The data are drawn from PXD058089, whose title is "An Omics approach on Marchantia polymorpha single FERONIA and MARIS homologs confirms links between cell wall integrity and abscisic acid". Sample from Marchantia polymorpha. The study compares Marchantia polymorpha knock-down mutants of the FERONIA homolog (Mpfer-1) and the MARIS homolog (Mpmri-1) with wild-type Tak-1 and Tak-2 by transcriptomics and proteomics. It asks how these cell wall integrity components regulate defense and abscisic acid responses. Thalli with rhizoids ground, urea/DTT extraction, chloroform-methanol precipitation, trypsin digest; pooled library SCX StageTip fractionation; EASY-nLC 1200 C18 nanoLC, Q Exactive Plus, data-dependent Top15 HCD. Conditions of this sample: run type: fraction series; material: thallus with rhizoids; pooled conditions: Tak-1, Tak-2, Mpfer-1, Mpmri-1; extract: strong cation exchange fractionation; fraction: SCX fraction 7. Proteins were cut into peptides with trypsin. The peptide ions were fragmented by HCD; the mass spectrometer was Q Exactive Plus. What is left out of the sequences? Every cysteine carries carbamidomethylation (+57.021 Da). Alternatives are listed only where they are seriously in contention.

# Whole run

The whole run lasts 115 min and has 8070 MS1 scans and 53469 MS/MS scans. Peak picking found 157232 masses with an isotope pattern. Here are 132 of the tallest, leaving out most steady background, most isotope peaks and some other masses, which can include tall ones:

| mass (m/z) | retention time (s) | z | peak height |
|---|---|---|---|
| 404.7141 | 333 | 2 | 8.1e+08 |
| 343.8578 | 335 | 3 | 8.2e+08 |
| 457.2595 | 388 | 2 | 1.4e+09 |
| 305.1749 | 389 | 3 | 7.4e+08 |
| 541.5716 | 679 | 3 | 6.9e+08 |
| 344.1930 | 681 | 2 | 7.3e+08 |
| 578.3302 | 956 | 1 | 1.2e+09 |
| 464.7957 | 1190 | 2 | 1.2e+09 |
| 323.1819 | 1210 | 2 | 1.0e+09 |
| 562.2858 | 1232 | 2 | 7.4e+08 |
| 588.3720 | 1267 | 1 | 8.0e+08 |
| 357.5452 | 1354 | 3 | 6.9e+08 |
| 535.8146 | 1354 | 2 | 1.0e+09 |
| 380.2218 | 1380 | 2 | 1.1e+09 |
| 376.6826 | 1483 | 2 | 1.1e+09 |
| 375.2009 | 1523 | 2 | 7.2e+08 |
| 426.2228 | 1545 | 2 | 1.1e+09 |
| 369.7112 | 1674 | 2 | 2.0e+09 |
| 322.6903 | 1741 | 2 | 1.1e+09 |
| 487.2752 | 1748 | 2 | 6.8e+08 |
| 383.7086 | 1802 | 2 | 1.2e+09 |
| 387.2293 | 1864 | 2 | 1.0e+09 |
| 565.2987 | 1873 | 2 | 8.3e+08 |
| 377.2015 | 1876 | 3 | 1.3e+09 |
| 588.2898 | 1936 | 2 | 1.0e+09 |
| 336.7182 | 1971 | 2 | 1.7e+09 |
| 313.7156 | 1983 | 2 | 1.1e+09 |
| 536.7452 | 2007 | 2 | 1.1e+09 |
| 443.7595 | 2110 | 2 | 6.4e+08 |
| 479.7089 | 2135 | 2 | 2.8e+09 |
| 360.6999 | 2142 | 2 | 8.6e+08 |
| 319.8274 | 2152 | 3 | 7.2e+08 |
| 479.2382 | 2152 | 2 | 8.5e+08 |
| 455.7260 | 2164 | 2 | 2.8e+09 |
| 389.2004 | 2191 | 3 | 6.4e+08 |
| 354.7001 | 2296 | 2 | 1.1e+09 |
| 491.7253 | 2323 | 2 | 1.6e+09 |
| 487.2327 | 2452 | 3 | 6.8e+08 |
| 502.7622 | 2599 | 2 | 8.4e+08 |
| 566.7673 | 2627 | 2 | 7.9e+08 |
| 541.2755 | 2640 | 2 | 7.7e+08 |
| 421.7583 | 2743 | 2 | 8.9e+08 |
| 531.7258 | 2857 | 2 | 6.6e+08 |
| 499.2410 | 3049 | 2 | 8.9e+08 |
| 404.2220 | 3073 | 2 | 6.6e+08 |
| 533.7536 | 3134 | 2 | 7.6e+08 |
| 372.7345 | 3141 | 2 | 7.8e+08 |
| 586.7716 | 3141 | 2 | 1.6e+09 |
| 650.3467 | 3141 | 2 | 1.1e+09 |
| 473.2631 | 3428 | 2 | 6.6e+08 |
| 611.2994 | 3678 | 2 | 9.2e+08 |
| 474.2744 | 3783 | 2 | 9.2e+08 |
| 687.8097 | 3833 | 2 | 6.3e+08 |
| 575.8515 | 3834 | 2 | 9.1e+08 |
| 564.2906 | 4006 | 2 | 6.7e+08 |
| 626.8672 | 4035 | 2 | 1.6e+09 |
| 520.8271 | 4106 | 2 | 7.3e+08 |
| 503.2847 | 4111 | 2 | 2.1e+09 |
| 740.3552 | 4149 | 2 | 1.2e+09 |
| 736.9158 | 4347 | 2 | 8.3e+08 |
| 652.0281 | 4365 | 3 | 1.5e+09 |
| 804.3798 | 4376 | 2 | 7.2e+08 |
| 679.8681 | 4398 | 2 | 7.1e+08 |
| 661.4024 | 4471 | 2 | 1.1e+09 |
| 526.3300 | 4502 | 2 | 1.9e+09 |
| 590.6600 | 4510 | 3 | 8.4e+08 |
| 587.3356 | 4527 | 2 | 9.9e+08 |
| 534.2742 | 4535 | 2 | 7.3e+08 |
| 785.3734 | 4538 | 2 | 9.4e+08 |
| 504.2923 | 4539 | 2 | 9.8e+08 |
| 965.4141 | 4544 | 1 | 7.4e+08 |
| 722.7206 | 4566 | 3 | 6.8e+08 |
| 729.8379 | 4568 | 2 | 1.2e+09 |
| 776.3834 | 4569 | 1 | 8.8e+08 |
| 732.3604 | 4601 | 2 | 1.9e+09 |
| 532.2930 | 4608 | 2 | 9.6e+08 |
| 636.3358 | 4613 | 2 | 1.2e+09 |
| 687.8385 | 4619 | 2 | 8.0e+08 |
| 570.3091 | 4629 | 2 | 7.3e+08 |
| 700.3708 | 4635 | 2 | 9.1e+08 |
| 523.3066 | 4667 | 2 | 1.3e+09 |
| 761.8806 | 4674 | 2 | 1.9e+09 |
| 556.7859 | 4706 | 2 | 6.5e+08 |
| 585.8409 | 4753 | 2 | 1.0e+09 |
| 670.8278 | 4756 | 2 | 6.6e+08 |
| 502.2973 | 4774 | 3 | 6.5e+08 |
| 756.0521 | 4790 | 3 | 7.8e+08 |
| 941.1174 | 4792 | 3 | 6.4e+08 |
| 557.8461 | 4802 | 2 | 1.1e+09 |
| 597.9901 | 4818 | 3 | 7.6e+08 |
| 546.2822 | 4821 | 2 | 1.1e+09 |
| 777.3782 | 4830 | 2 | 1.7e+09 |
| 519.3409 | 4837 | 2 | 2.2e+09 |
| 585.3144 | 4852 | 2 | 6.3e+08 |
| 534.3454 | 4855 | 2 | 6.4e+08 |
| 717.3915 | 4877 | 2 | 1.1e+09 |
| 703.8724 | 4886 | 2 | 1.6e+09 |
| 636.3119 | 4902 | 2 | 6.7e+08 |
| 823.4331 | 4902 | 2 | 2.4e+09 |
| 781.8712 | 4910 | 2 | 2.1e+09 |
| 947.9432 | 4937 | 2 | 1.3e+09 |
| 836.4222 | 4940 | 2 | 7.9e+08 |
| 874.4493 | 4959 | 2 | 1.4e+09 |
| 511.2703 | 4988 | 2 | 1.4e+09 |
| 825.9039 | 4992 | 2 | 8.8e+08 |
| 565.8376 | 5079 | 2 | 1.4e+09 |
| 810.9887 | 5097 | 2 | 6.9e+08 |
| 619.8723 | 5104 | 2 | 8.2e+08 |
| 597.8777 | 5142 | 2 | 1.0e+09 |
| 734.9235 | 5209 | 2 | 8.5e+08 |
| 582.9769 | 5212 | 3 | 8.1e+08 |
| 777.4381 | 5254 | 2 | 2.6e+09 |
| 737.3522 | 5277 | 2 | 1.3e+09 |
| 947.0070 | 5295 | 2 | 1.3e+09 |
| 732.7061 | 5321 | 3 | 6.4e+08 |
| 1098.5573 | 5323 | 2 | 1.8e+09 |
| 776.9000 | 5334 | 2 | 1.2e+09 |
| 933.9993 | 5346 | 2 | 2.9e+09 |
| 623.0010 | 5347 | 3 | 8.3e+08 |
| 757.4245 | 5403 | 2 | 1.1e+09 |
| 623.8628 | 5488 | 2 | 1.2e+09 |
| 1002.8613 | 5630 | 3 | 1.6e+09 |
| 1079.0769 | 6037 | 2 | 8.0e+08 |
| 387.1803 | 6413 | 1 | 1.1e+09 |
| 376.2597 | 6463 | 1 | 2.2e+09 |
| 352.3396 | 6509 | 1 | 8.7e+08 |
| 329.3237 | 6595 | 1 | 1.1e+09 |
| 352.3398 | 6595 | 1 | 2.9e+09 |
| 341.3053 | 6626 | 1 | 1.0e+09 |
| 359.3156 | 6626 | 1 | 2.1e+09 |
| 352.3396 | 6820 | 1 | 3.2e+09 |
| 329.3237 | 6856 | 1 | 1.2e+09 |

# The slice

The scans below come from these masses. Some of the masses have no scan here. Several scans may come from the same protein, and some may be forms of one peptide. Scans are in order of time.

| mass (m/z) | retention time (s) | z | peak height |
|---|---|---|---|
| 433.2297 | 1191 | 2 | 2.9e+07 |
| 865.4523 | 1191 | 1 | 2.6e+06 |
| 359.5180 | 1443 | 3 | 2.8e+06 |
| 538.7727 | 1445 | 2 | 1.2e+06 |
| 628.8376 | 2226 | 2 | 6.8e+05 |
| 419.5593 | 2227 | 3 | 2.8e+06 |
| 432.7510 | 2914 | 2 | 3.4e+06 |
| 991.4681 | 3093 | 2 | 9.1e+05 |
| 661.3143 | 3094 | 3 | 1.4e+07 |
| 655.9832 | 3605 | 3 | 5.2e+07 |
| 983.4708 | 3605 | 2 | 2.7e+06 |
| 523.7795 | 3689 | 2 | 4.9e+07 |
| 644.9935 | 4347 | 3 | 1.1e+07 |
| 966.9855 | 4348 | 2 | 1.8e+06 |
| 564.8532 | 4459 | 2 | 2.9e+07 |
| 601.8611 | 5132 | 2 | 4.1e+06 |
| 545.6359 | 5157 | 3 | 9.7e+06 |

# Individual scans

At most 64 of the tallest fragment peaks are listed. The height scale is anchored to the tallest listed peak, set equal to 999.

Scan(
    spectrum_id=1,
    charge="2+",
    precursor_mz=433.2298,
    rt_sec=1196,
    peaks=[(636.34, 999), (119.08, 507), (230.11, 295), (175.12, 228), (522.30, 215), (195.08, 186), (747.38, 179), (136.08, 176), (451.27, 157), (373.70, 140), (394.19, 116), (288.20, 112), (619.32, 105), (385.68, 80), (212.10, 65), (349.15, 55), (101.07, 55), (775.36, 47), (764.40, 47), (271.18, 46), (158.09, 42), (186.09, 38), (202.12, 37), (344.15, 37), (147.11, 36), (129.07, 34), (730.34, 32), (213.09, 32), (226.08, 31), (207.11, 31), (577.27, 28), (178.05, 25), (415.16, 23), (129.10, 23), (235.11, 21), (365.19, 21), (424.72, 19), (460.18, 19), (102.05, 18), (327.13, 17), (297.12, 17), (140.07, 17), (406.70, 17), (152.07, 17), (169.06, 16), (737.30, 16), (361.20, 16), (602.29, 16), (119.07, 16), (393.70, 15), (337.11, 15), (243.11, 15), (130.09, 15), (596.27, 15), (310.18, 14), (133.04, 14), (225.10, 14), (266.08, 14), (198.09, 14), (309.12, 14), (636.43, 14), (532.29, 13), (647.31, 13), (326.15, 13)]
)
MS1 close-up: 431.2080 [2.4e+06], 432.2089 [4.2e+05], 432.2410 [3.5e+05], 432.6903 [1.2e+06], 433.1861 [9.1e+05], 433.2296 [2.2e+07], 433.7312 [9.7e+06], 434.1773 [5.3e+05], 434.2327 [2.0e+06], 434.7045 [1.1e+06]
Suggested sequence: TQNAYIR (confident)
Protein: Sec16 Sec23-binding domain-containing protein (Mp_7g09730, A0AAF6BXV6)
Peak annotations: 636.34 = y5, 230.11 = b2, 175.12 = y1, 522.30 = y4, 747.38 = y6-NH3, 136.08 = imm. Y, 451.27 = y3, 288.20 = y2, 619.32 = y5-NH3, 212.10 = b2-H2O, 349.15 = int(NAY), 101.07 = imm. Q, 764.40 = y6, 271.18 = y2-NH3, 158.09 = y1-NH3, 186.09 = int(NA), 202.12 = a2, 344.15 = b3, 213.09 = b2-NH3, 207.11 = int(AY-CO), 235.11 = int(AY), 424.72 = precursor-NH3++, 327.13 = b3-NH3, 243.11 = int(QN), 326.15 = b3-H2O

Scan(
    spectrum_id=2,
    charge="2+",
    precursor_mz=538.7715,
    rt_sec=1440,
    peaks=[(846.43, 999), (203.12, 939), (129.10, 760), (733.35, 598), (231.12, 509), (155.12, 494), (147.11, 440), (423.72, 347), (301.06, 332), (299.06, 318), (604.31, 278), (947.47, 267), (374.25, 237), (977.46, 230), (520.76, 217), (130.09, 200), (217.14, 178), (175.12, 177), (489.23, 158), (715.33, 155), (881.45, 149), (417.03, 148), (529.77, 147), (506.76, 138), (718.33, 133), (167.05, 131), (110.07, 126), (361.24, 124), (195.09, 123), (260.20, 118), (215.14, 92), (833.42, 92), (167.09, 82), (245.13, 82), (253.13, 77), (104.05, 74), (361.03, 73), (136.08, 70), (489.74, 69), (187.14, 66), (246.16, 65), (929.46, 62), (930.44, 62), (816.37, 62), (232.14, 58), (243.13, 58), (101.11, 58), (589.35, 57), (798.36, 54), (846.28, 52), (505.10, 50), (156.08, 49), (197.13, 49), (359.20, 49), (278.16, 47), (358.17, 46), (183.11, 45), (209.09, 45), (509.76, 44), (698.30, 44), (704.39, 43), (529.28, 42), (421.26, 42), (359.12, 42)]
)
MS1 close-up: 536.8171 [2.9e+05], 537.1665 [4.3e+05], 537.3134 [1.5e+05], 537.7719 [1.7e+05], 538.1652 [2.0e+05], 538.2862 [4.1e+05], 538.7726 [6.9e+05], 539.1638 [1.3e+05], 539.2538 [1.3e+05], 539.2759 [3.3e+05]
Suggested sequence: VMLEDDARK (confident)
Protein: Sec16 Sec23-binding domain-containing protein (Mp_7g09730, A0AAF6BXV6)
Peak annotations: 846.43 = y7, 203.12 = a2, 129.10 = y1-H2O, 733.35 = y6, 231.12 = b2, 147.11 = y1, 423.72 = y7++, 604.31 = y5, 374.25 = y3, 977.46 = y8, 130.09 = y1-NH3, 217.14 = int(ML-CO), 715.33 = y6-H2O, 529.77 = precursor-H2O++, 215.14 = int(LE-CO), 245.13 = int(ML), 104.05 = imm. M, 930.44 = b8, 243.13 = int(LE), 101.11 = imm. K, 358.17 = y6-H2O++
Probable co-eluting peptide: KNEDLDTLK [z=2] - 260.20 = y2, 361.24 = y3, 589.35 = y5, 816.37 = b7, 833.42 = y7, 929.46 = b8, 947.47 = y8

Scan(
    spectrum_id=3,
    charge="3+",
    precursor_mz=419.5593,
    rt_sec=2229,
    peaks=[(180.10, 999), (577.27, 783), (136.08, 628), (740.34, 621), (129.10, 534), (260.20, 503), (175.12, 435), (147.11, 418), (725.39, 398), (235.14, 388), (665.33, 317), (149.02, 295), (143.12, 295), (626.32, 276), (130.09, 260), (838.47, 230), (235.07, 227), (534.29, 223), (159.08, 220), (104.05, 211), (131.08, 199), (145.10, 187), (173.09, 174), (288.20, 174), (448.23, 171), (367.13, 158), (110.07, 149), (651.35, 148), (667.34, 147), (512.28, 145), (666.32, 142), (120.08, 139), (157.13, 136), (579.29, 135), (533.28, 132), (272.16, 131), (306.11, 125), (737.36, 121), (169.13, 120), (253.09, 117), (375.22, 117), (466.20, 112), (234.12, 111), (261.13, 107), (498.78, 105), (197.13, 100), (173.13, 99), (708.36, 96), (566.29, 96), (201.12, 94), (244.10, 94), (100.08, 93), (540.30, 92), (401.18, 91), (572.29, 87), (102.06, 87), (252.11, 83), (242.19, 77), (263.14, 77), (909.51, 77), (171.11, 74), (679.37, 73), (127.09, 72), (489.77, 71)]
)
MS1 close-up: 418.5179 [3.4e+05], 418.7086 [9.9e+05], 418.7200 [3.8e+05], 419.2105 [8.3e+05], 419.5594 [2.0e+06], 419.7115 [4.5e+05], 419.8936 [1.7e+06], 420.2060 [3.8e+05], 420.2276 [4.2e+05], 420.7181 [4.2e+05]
Suggested sequence: IM(+15.99)SAIVNHDLK (confident)
Protein: Sec16 Sec23-binding domain-containing protein (Mp_7g09730, A0AAF6BXV6)
Peak annotations: 129.10 = y1-H2O, 260.20 = y2, 147.11 = y1, 725.39 = y6, 626.32 = y5, 130.09 = y1-NH3, 838.47 = y7, 104.05 = imm. M, 367.13 = int(NHD), 110.07 = imm. H, 512.28 = y4, 272.16 = int(SAI), 306.11 = int(M(+15.99)SA), 375.22 = y3, 466.20 = int(VNHD), 261.13 = b2, 498.78 = y9++, 197.13 = b2-CH4SO, 708.36 = y6-NH3, 540.30 = y10-CH4SO++, 401.18 = b4-H2O, 572.29 = y10++, 242.19 = y2-H2O, 909.51 = y8, 489.77 = y9-H2O++

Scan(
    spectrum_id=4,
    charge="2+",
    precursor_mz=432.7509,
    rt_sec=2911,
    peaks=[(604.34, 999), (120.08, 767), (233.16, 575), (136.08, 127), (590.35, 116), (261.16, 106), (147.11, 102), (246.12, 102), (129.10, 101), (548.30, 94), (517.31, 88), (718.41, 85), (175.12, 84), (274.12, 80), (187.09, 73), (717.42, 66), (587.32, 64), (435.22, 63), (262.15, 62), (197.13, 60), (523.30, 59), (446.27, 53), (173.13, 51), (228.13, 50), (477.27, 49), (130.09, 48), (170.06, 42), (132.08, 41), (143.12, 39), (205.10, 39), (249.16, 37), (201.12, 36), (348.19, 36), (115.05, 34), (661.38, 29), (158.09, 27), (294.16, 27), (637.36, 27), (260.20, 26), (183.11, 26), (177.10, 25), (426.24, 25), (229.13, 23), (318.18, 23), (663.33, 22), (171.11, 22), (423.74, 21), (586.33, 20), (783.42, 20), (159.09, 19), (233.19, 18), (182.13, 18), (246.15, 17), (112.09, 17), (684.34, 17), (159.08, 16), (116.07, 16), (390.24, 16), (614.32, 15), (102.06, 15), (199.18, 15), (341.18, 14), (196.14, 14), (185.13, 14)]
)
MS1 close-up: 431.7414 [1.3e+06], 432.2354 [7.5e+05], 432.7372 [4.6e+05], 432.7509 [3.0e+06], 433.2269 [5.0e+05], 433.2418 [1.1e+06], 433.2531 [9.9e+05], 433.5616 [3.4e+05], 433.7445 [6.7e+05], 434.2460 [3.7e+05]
Suggested sequence: FISASLAR (confident)
Protein: Sec16 Sec23-binding domain-containing protein (Mp_7g09730, A0AAF6BXV6)
Peak annotations: 604.34 = y6, 120.08 = imm. F, 233.16 = a2, 261.16 = b2, 517.31 = y5, 175.12 = y1, 717.42 = y7, 587.32 = y6-NH3, 446.27 = y4, 173.13 = int(IS-CO), 201.12 = int(IS), 348.19 = b3, 158.09 = y1-NH3, 294.16 = y6-NH3++, 183.11 = int(IS-H2O), 229.13 = y2-NH3, 423.74 = precursor-H2O++, 586.33 = y6-H2O, 112.09 = imm. R-NH3, 159.08 = int(SA), 185.13 = int(LA)

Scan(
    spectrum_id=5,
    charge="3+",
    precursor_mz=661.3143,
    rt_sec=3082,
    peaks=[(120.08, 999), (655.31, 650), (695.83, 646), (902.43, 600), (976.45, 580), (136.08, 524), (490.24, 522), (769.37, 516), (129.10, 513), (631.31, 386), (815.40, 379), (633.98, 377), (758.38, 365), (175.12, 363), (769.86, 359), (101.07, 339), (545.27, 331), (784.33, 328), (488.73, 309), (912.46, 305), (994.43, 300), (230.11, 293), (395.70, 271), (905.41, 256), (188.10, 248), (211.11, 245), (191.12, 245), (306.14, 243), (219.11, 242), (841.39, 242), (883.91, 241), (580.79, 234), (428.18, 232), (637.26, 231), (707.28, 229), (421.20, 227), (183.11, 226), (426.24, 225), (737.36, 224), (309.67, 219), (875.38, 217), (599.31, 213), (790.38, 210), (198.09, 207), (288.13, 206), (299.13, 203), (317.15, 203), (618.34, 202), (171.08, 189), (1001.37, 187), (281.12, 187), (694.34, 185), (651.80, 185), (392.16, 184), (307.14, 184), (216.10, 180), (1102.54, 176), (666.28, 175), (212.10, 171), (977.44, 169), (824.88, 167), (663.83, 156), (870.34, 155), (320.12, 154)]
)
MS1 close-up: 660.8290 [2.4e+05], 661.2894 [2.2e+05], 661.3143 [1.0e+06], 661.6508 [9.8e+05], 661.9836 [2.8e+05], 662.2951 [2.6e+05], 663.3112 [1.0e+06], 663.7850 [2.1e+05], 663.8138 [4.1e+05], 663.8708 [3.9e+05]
Suggested sequence: QSTQFETAIADGDKPAM(+15.99)R (confident)
Protein: Sec16 Sec23-binding domain-containing protein (Mp_7g09730, A0AAF6BXV6)
Peak annotations: 120.08 = imm. F, 655.31 = precursor-H2O+++, 695.83 = y13++, 976.45 = y9, 490.24 = y4, 769.37 = y14++, 631.31 = y12++, 175.12 = y1, 101.07 = a1, 545.27 = y10++, 488.73 = y9++, 230.11 = int(TQ), 395.70 = y7++, 905.41 = y8, 188.10 = a2, 883.91 = y16++, 580.79 = y11++, 428.18 = b4-NH3, 426.24 = y4-CH4SO, 737.36 = y14-CH4SO++, 309.67 = y5++, 875.38 = b8-H2O, 599.31 = y12-CH4SO++, 790.38 = y7, 198.09 = b2-H2O, 299.13 = b3-H2O, 317.15 = b3, 618.34 = y5, 216.10 = b2, 212.10 = int(TQ-H2O), 824.88 = y15-NH3++
Probable co-eluting peptide: FASLSGPGSVENR [z=2] - 219.11 = b2, 306.14 = b3, 758.38 = y7, 815.40 = y8, 902.43 = y9

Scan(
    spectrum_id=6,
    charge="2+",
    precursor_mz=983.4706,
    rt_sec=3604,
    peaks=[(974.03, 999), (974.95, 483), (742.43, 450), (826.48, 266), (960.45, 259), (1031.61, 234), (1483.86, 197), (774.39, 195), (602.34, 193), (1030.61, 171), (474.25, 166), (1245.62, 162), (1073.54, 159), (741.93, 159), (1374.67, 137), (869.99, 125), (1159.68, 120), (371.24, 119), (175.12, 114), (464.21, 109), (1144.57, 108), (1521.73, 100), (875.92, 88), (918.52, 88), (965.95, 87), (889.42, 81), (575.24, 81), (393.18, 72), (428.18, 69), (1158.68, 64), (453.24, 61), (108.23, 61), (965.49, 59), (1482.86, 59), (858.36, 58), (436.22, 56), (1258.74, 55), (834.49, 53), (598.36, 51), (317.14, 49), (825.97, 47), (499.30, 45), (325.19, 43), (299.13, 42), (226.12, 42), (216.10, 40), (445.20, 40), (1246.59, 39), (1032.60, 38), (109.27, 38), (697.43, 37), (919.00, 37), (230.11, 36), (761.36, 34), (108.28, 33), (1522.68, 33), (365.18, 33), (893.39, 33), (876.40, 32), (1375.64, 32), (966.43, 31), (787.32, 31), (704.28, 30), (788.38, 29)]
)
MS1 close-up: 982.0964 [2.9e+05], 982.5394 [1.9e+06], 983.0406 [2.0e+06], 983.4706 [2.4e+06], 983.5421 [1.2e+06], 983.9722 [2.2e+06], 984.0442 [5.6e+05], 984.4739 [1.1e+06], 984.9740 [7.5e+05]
Compared with scan 5, the neutral mass is about 15.99 Da lighter. Recurring here: scan 5's b2, b3 and y1. Shifted by that mass: that scan's y4 to 474.25, y5 to 602.34, y7 to 774.39, y8 to 889.42, y9 to 960.45.
Suggested sequence: QSTQFETAIADGDKPAMR (confident)
Protein: Sec16 Sec23-binding domain-containing protein (Mp_7g09730, A0AAF6BXV6)
Peak annotations: 974.95 = precursor-NH3++, 960.45 = y9, 774.39 = y7, 602.34 = y5, 474.25 = y4, 1245.62 = y12, 1073.54 = y10, 1374.67 = y13, 175.12 = y1, 464.21 = int(STQF), 1144.57 = y11, 1521.73 = y14, 875.92 = y16++, 889.42 = y8, 575.24 = b5-NH3, 428.18 = b4-NH3, 317.14 = b3, 299.13 = b3-H2O, 216.10 = b2, 445.20 = b4, 761.36 = y14++, 893.39 = b8, 704.28 = b6-NH3
Probable co-eluting peptide: EPSPAPQVQPVHVVQPVR [z=2] - 371.24 = y3, 499.30 = y4, 598.36 = y5, 834.49 = y7, 1030.61 = y9, 1158.68 = y10

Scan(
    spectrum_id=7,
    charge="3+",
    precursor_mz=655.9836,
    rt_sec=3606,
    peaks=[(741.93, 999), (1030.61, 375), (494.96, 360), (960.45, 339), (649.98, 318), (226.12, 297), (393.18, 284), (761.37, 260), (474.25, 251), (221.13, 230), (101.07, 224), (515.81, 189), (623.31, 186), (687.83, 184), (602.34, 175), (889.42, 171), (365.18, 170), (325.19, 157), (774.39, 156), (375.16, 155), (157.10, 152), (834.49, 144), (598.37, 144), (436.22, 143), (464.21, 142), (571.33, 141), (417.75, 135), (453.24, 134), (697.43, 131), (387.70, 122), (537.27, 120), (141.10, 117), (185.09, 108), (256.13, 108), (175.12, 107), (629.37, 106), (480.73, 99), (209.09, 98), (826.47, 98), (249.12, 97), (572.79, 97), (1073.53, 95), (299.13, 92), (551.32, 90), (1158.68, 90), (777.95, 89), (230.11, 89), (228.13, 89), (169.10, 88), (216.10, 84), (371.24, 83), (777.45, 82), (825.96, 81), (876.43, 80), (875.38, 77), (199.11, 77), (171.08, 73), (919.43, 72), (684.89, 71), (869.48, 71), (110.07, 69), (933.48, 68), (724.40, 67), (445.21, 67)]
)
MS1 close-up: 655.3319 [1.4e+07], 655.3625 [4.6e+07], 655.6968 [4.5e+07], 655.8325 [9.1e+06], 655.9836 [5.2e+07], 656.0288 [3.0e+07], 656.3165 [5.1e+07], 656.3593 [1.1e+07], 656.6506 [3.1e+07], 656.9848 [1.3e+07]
Same neutral mass as scan 6, at another charge and at about the same time. Shared peaks include that scan's y1, y4, y5, y7, y8, y9, y10 and y14++.
Suggested sequence: QSTQFETAIADGDKPAMR (confident)
Protein: Sec16 Sec23-binding domain-containing protein (Mp_7g09730, A0AAF6BXV6)
Peak annotations: 960.45 = y9, 649.98 = precursor-H2O+++, 761.37 = y14++, 474.25 = y4, 101.07 = a1, 623.31 = y12++, 687.83 = y13++, 602.34 = y5, 889.42 = y8, 774.39 = y7, 464.21 = int(STQF), 387.70 = y7++, 537.27 = y10++, 175.12 = y1, 480.73 = y9++, 572.79 = y11++, 1073.53 = y10, 299.13 = b3-H2O, 216.10 = b2, 875.38 = b8-H2O, 919.43 = y17++
Probable co-eluting peptide: EPSPAPQVQPVHVVQPVR [z=3] - 371.24 = y3, 598.37 = y5, 697.43 = y6, 834.49 = y7, 1030.61 = y9, 1158.68 = y10

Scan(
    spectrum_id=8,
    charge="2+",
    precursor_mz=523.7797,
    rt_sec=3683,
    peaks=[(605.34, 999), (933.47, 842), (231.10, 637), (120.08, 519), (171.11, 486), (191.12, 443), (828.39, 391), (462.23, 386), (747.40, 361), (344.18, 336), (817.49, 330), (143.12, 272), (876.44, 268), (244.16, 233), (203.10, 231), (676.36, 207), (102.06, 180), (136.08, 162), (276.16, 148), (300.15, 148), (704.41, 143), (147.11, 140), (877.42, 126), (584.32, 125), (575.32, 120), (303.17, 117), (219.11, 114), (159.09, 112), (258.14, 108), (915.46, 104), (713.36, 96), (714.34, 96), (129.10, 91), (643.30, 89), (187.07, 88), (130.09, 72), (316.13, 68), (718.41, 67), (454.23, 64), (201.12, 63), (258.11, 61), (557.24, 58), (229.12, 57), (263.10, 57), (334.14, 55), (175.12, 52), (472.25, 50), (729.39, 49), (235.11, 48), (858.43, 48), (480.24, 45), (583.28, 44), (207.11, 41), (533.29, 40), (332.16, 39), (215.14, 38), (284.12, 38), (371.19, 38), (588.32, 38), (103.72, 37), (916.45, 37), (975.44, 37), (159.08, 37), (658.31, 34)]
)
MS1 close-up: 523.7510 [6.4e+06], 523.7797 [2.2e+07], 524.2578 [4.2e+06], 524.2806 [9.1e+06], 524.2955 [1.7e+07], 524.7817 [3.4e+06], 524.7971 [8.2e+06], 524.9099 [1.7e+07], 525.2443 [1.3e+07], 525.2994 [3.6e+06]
Suggested sequence: LGEATLWEK (confident)
Protein: Sec16 Sec23-binding domain-containing protein (Mp_7g09730, A0AAF6BXV6)
Peak annotations: 933.47 = y8, 171.11 = b2, 462.23 = y3, 747.40 = y6, 143.12 = a2, 876.44 = y7, 676.36 = y5, 102.06 = imm. E, 276.16 = y2, 300.15 = b3, 147.11 = y1, 575.32 = y4, 159.09 = imm. W, 258.14 = y2-H2O, 915.46 = y8-H2O, 129.10 = y1-H2O, 130.09 = y1-NH3, 454.23 = b5-H2O, 258.11 = int(GEA), 729.39 = y6-H2O, 858.43 = y7-H2O, 371.19 = b4, 916.45 = y8-NH3

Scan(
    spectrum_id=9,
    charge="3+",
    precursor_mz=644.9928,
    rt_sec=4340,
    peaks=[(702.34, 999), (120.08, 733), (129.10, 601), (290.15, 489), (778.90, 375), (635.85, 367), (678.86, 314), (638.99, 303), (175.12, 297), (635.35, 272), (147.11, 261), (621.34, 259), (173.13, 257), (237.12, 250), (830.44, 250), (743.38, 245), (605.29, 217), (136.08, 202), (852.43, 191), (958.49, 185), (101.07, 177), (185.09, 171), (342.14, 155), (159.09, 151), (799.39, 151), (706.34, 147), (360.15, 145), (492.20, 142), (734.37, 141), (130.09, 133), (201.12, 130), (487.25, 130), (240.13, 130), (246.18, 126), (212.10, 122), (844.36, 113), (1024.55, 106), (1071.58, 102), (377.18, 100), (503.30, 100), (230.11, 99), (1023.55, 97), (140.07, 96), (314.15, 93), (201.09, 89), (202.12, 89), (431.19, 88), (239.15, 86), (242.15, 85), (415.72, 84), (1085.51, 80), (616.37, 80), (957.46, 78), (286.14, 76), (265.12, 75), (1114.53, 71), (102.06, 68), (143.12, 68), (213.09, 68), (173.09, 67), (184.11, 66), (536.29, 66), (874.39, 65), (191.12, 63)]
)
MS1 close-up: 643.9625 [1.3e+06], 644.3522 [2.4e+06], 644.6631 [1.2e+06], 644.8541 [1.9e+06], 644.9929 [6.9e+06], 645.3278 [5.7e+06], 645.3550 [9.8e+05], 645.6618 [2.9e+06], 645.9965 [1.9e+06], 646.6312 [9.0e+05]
Suggested sequence: KSDGVPTGGLSDLTLDSDR (probable)
Protein: Sec16 Sec23-binding domain-containing protein (Mp_7g09730, A0AAF6BXV6)
Peak annotations: 290.15 = y2, 778.90 = b16++, 638.99 = precursor-H2O+++, 175.12 = y1, 605.29 = y5, 799.39 = b9, 706.34 = y6, 360.15 = y3-NH3, 492.20 = y4, 487.25 = b5, 377.18 = y3, 1114.53 = b12

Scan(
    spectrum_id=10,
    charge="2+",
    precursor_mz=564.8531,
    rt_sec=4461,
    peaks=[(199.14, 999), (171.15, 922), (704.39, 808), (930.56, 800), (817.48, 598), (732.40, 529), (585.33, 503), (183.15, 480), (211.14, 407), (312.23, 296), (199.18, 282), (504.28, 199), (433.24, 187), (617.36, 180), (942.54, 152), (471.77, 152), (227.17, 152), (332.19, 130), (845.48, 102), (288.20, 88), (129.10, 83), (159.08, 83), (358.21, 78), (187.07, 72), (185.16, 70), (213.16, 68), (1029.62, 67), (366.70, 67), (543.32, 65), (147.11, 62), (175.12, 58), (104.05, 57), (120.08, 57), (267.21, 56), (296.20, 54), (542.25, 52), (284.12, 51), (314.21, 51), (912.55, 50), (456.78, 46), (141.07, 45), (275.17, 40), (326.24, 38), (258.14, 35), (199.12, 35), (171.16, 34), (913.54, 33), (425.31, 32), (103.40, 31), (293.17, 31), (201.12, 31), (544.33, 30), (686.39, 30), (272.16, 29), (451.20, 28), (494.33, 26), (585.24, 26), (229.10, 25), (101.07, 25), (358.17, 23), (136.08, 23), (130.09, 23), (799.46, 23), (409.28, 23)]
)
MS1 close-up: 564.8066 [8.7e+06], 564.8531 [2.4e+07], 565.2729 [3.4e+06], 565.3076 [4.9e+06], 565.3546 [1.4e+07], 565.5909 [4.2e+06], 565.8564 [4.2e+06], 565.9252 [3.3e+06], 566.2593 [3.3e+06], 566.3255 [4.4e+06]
Suggested sequence: VVILSLATGQK (confident)
Protein: Sec16 Sec23-binding domain-containing protein (Mp_7g09730, A0AAF6BXV6)
Peak annotations: 199.14 = b2, 171.15 = a2, 704.39 = y7, 930.56 = y9, 817.48 = y8, 312.23 = b3, 199.18 = int(IL-CO), 504.28 = y5, 433.24 = y4, 617.36 = y6, 227.17 = int(IL), 332.19 = y3, 129.10 = y1-H2O, 159.08 = int(TG), 185.16 = int(VI-CO), 213.16 = int(VI), 147.11 = y1, 296.20 = int(ILS-H2O), 314.21 = int(ILS), 912.55 = y9-H2O, 456.78 = y9-H2O++, 141.07 = int(TG-H2O), 275.17 = y2, 326.24 = int(VIL), 258.14 = y2-NH3, 913.54 = y9-NH3, 425.31 = b4, 201.12 = int(LS), 686.39 = y7-H2O, 272.16 = int(SLA), 494.33 = b5-H2O, 101.07 = imm. Q, 358.17 = int(ATGQ), 130.09 = y1-NH3, 799.46 = y8-H2O

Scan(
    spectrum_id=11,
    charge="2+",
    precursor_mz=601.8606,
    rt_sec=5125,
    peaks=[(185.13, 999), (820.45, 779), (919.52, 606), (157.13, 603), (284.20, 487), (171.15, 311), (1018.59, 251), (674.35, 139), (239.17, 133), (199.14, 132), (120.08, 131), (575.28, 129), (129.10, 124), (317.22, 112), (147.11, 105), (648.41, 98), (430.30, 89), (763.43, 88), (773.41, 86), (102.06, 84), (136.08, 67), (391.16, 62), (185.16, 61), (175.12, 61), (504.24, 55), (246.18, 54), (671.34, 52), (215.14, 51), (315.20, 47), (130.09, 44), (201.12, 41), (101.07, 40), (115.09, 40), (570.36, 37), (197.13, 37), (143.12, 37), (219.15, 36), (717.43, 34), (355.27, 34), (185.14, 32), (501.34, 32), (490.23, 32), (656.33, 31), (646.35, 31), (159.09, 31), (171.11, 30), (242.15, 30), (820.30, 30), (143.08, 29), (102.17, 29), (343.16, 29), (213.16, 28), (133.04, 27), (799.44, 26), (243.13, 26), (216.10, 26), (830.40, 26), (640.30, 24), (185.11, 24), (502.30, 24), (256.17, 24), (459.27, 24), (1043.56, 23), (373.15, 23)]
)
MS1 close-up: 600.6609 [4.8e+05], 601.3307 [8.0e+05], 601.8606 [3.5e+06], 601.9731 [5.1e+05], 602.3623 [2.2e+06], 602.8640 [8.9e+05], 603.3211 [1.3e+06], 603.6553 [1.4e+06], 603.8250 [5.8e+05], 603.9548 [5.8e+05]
Suggested sequence: ALVVGDFALAVK (confident)
Protein: Sec16 Sec23-binding domain-containing protein (Mp_7g09730, A0AAF6BXV6)
Peak annotations: 185.13 = b2, 820.45 = y8, 919.52 = y9, 157.13 = a2, 284.20 = b3, 171.15 = int(VV-CO), 1018.59 = y10, 199.14 = int(VV), 120.08 = imm. F, 129.10 = y1-H2O, 317.22 = y3, 147.11 = y1, 648.41 = y6, 430.30 = y4, 763.43 = y7, 773.41 = b8, 391.16 = int(GDFA), 185.16 = int(LV-CO), 246.18 = y2, 130.09 = y1-NH3, 143.12 = int(AV-CO), 501.34 = y5, 171.11 = int(AV), 213.16 = int(LV), 256.17 = int(VVG)

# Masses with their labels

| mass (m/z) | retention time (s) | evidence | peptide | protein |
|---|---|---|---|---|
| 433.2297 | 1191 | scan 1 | TQNAYIR | Sec16 Sec23-binding domain-containing protein (A0AAF6BXV6) |
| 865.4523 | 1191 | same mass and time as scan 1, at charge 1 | TQNAYIR | Sec16 Sec23-binding domain-containing protein (A0AAF6BXV6) |
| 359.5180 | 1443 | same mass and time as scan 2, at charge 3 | VMLEDDARK | Sec16 Sec23-binding domain-containing protein (A0AAF6BXV6) |
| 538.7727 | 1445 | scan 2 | VMLEDDARK | Sec16 Sec23-binding domain-containing protein (A0AAF6BXV6) |
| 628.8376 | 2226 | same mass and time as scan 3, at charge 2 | IM(+15.99)SAIVNHDLK | Sec16 Sec23-binding domain-containing protein (A0AAF6BXV6) |
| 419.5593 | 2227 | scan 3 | IM(+15.99)SAIVNHDLK | Sec16 Sec23-binding domain-containing protein (A0AAF6BXV6) |
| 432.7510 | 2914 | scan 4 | FISASLAR | Sec16 Sec23-binding domain-containing protein (A0AAF6BXV6) |
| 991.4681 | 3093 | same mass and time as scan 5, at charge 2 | QSTQFETAIADGDKPAM(+15.99)R | Sec16 Sec23-binding domain-containing protein (A0AAF6BXV6) |
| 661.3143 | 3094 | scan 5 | QSTQFETAIADGDKPAM(+15.99)R | Sec16 Sec23-binding domain-containing protein (A0AAF6BXV6) |
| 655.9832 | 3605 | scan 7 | QSTQFETAIADGDKPAMR | Sec16 Sec23-binding domain-containing protein (A0AAF6BXV6) |
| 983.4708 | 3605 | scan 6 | QSTQFETAIADGDKPAMR | Sec16 Sec23-binding domain-containing protein (A0AAF6BXV6) |
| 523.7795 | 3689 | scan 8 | LGEATLWEK | Sec16 Sec23-binding domain-containing protein (A0AAF6BXV6) |
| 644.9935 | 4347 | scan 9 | KSDGVPTGGLSDLTLDSDR | Sec16 Sec23-binding domain-containing protein (A0AAF6BXV6) |
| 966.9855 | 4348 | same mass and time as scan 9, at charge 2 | KSDGVPTGGLSDLTLDSDR | Sec16 Sec23-binding domain-containing protein (A0AAF6BXV6) |
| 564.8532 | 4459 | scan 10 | VVILSLATGQK | Sec16 Sec23-binding domain-containing protein (A0AAF6BXV6) |
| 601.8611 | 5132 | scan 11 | ALVVGDFALAVK | Sec16 Sec23-binding domain-containing protein (A0AAF6BXV6) |
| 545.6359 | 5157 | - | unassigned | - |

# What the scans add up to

- Scans 1, 2, 3, 4, 5, 6, 7, 8, 9, 10 and 11: 9 peptides of Sec16 Sec23-binding domain-containing protein (Mp_7g09730, A0AAF6BXV6). These scans cover residues 417-434, 458-466, 540-558, 587-598, 615-630, 639-649 and 737-755 of its 1165 residues.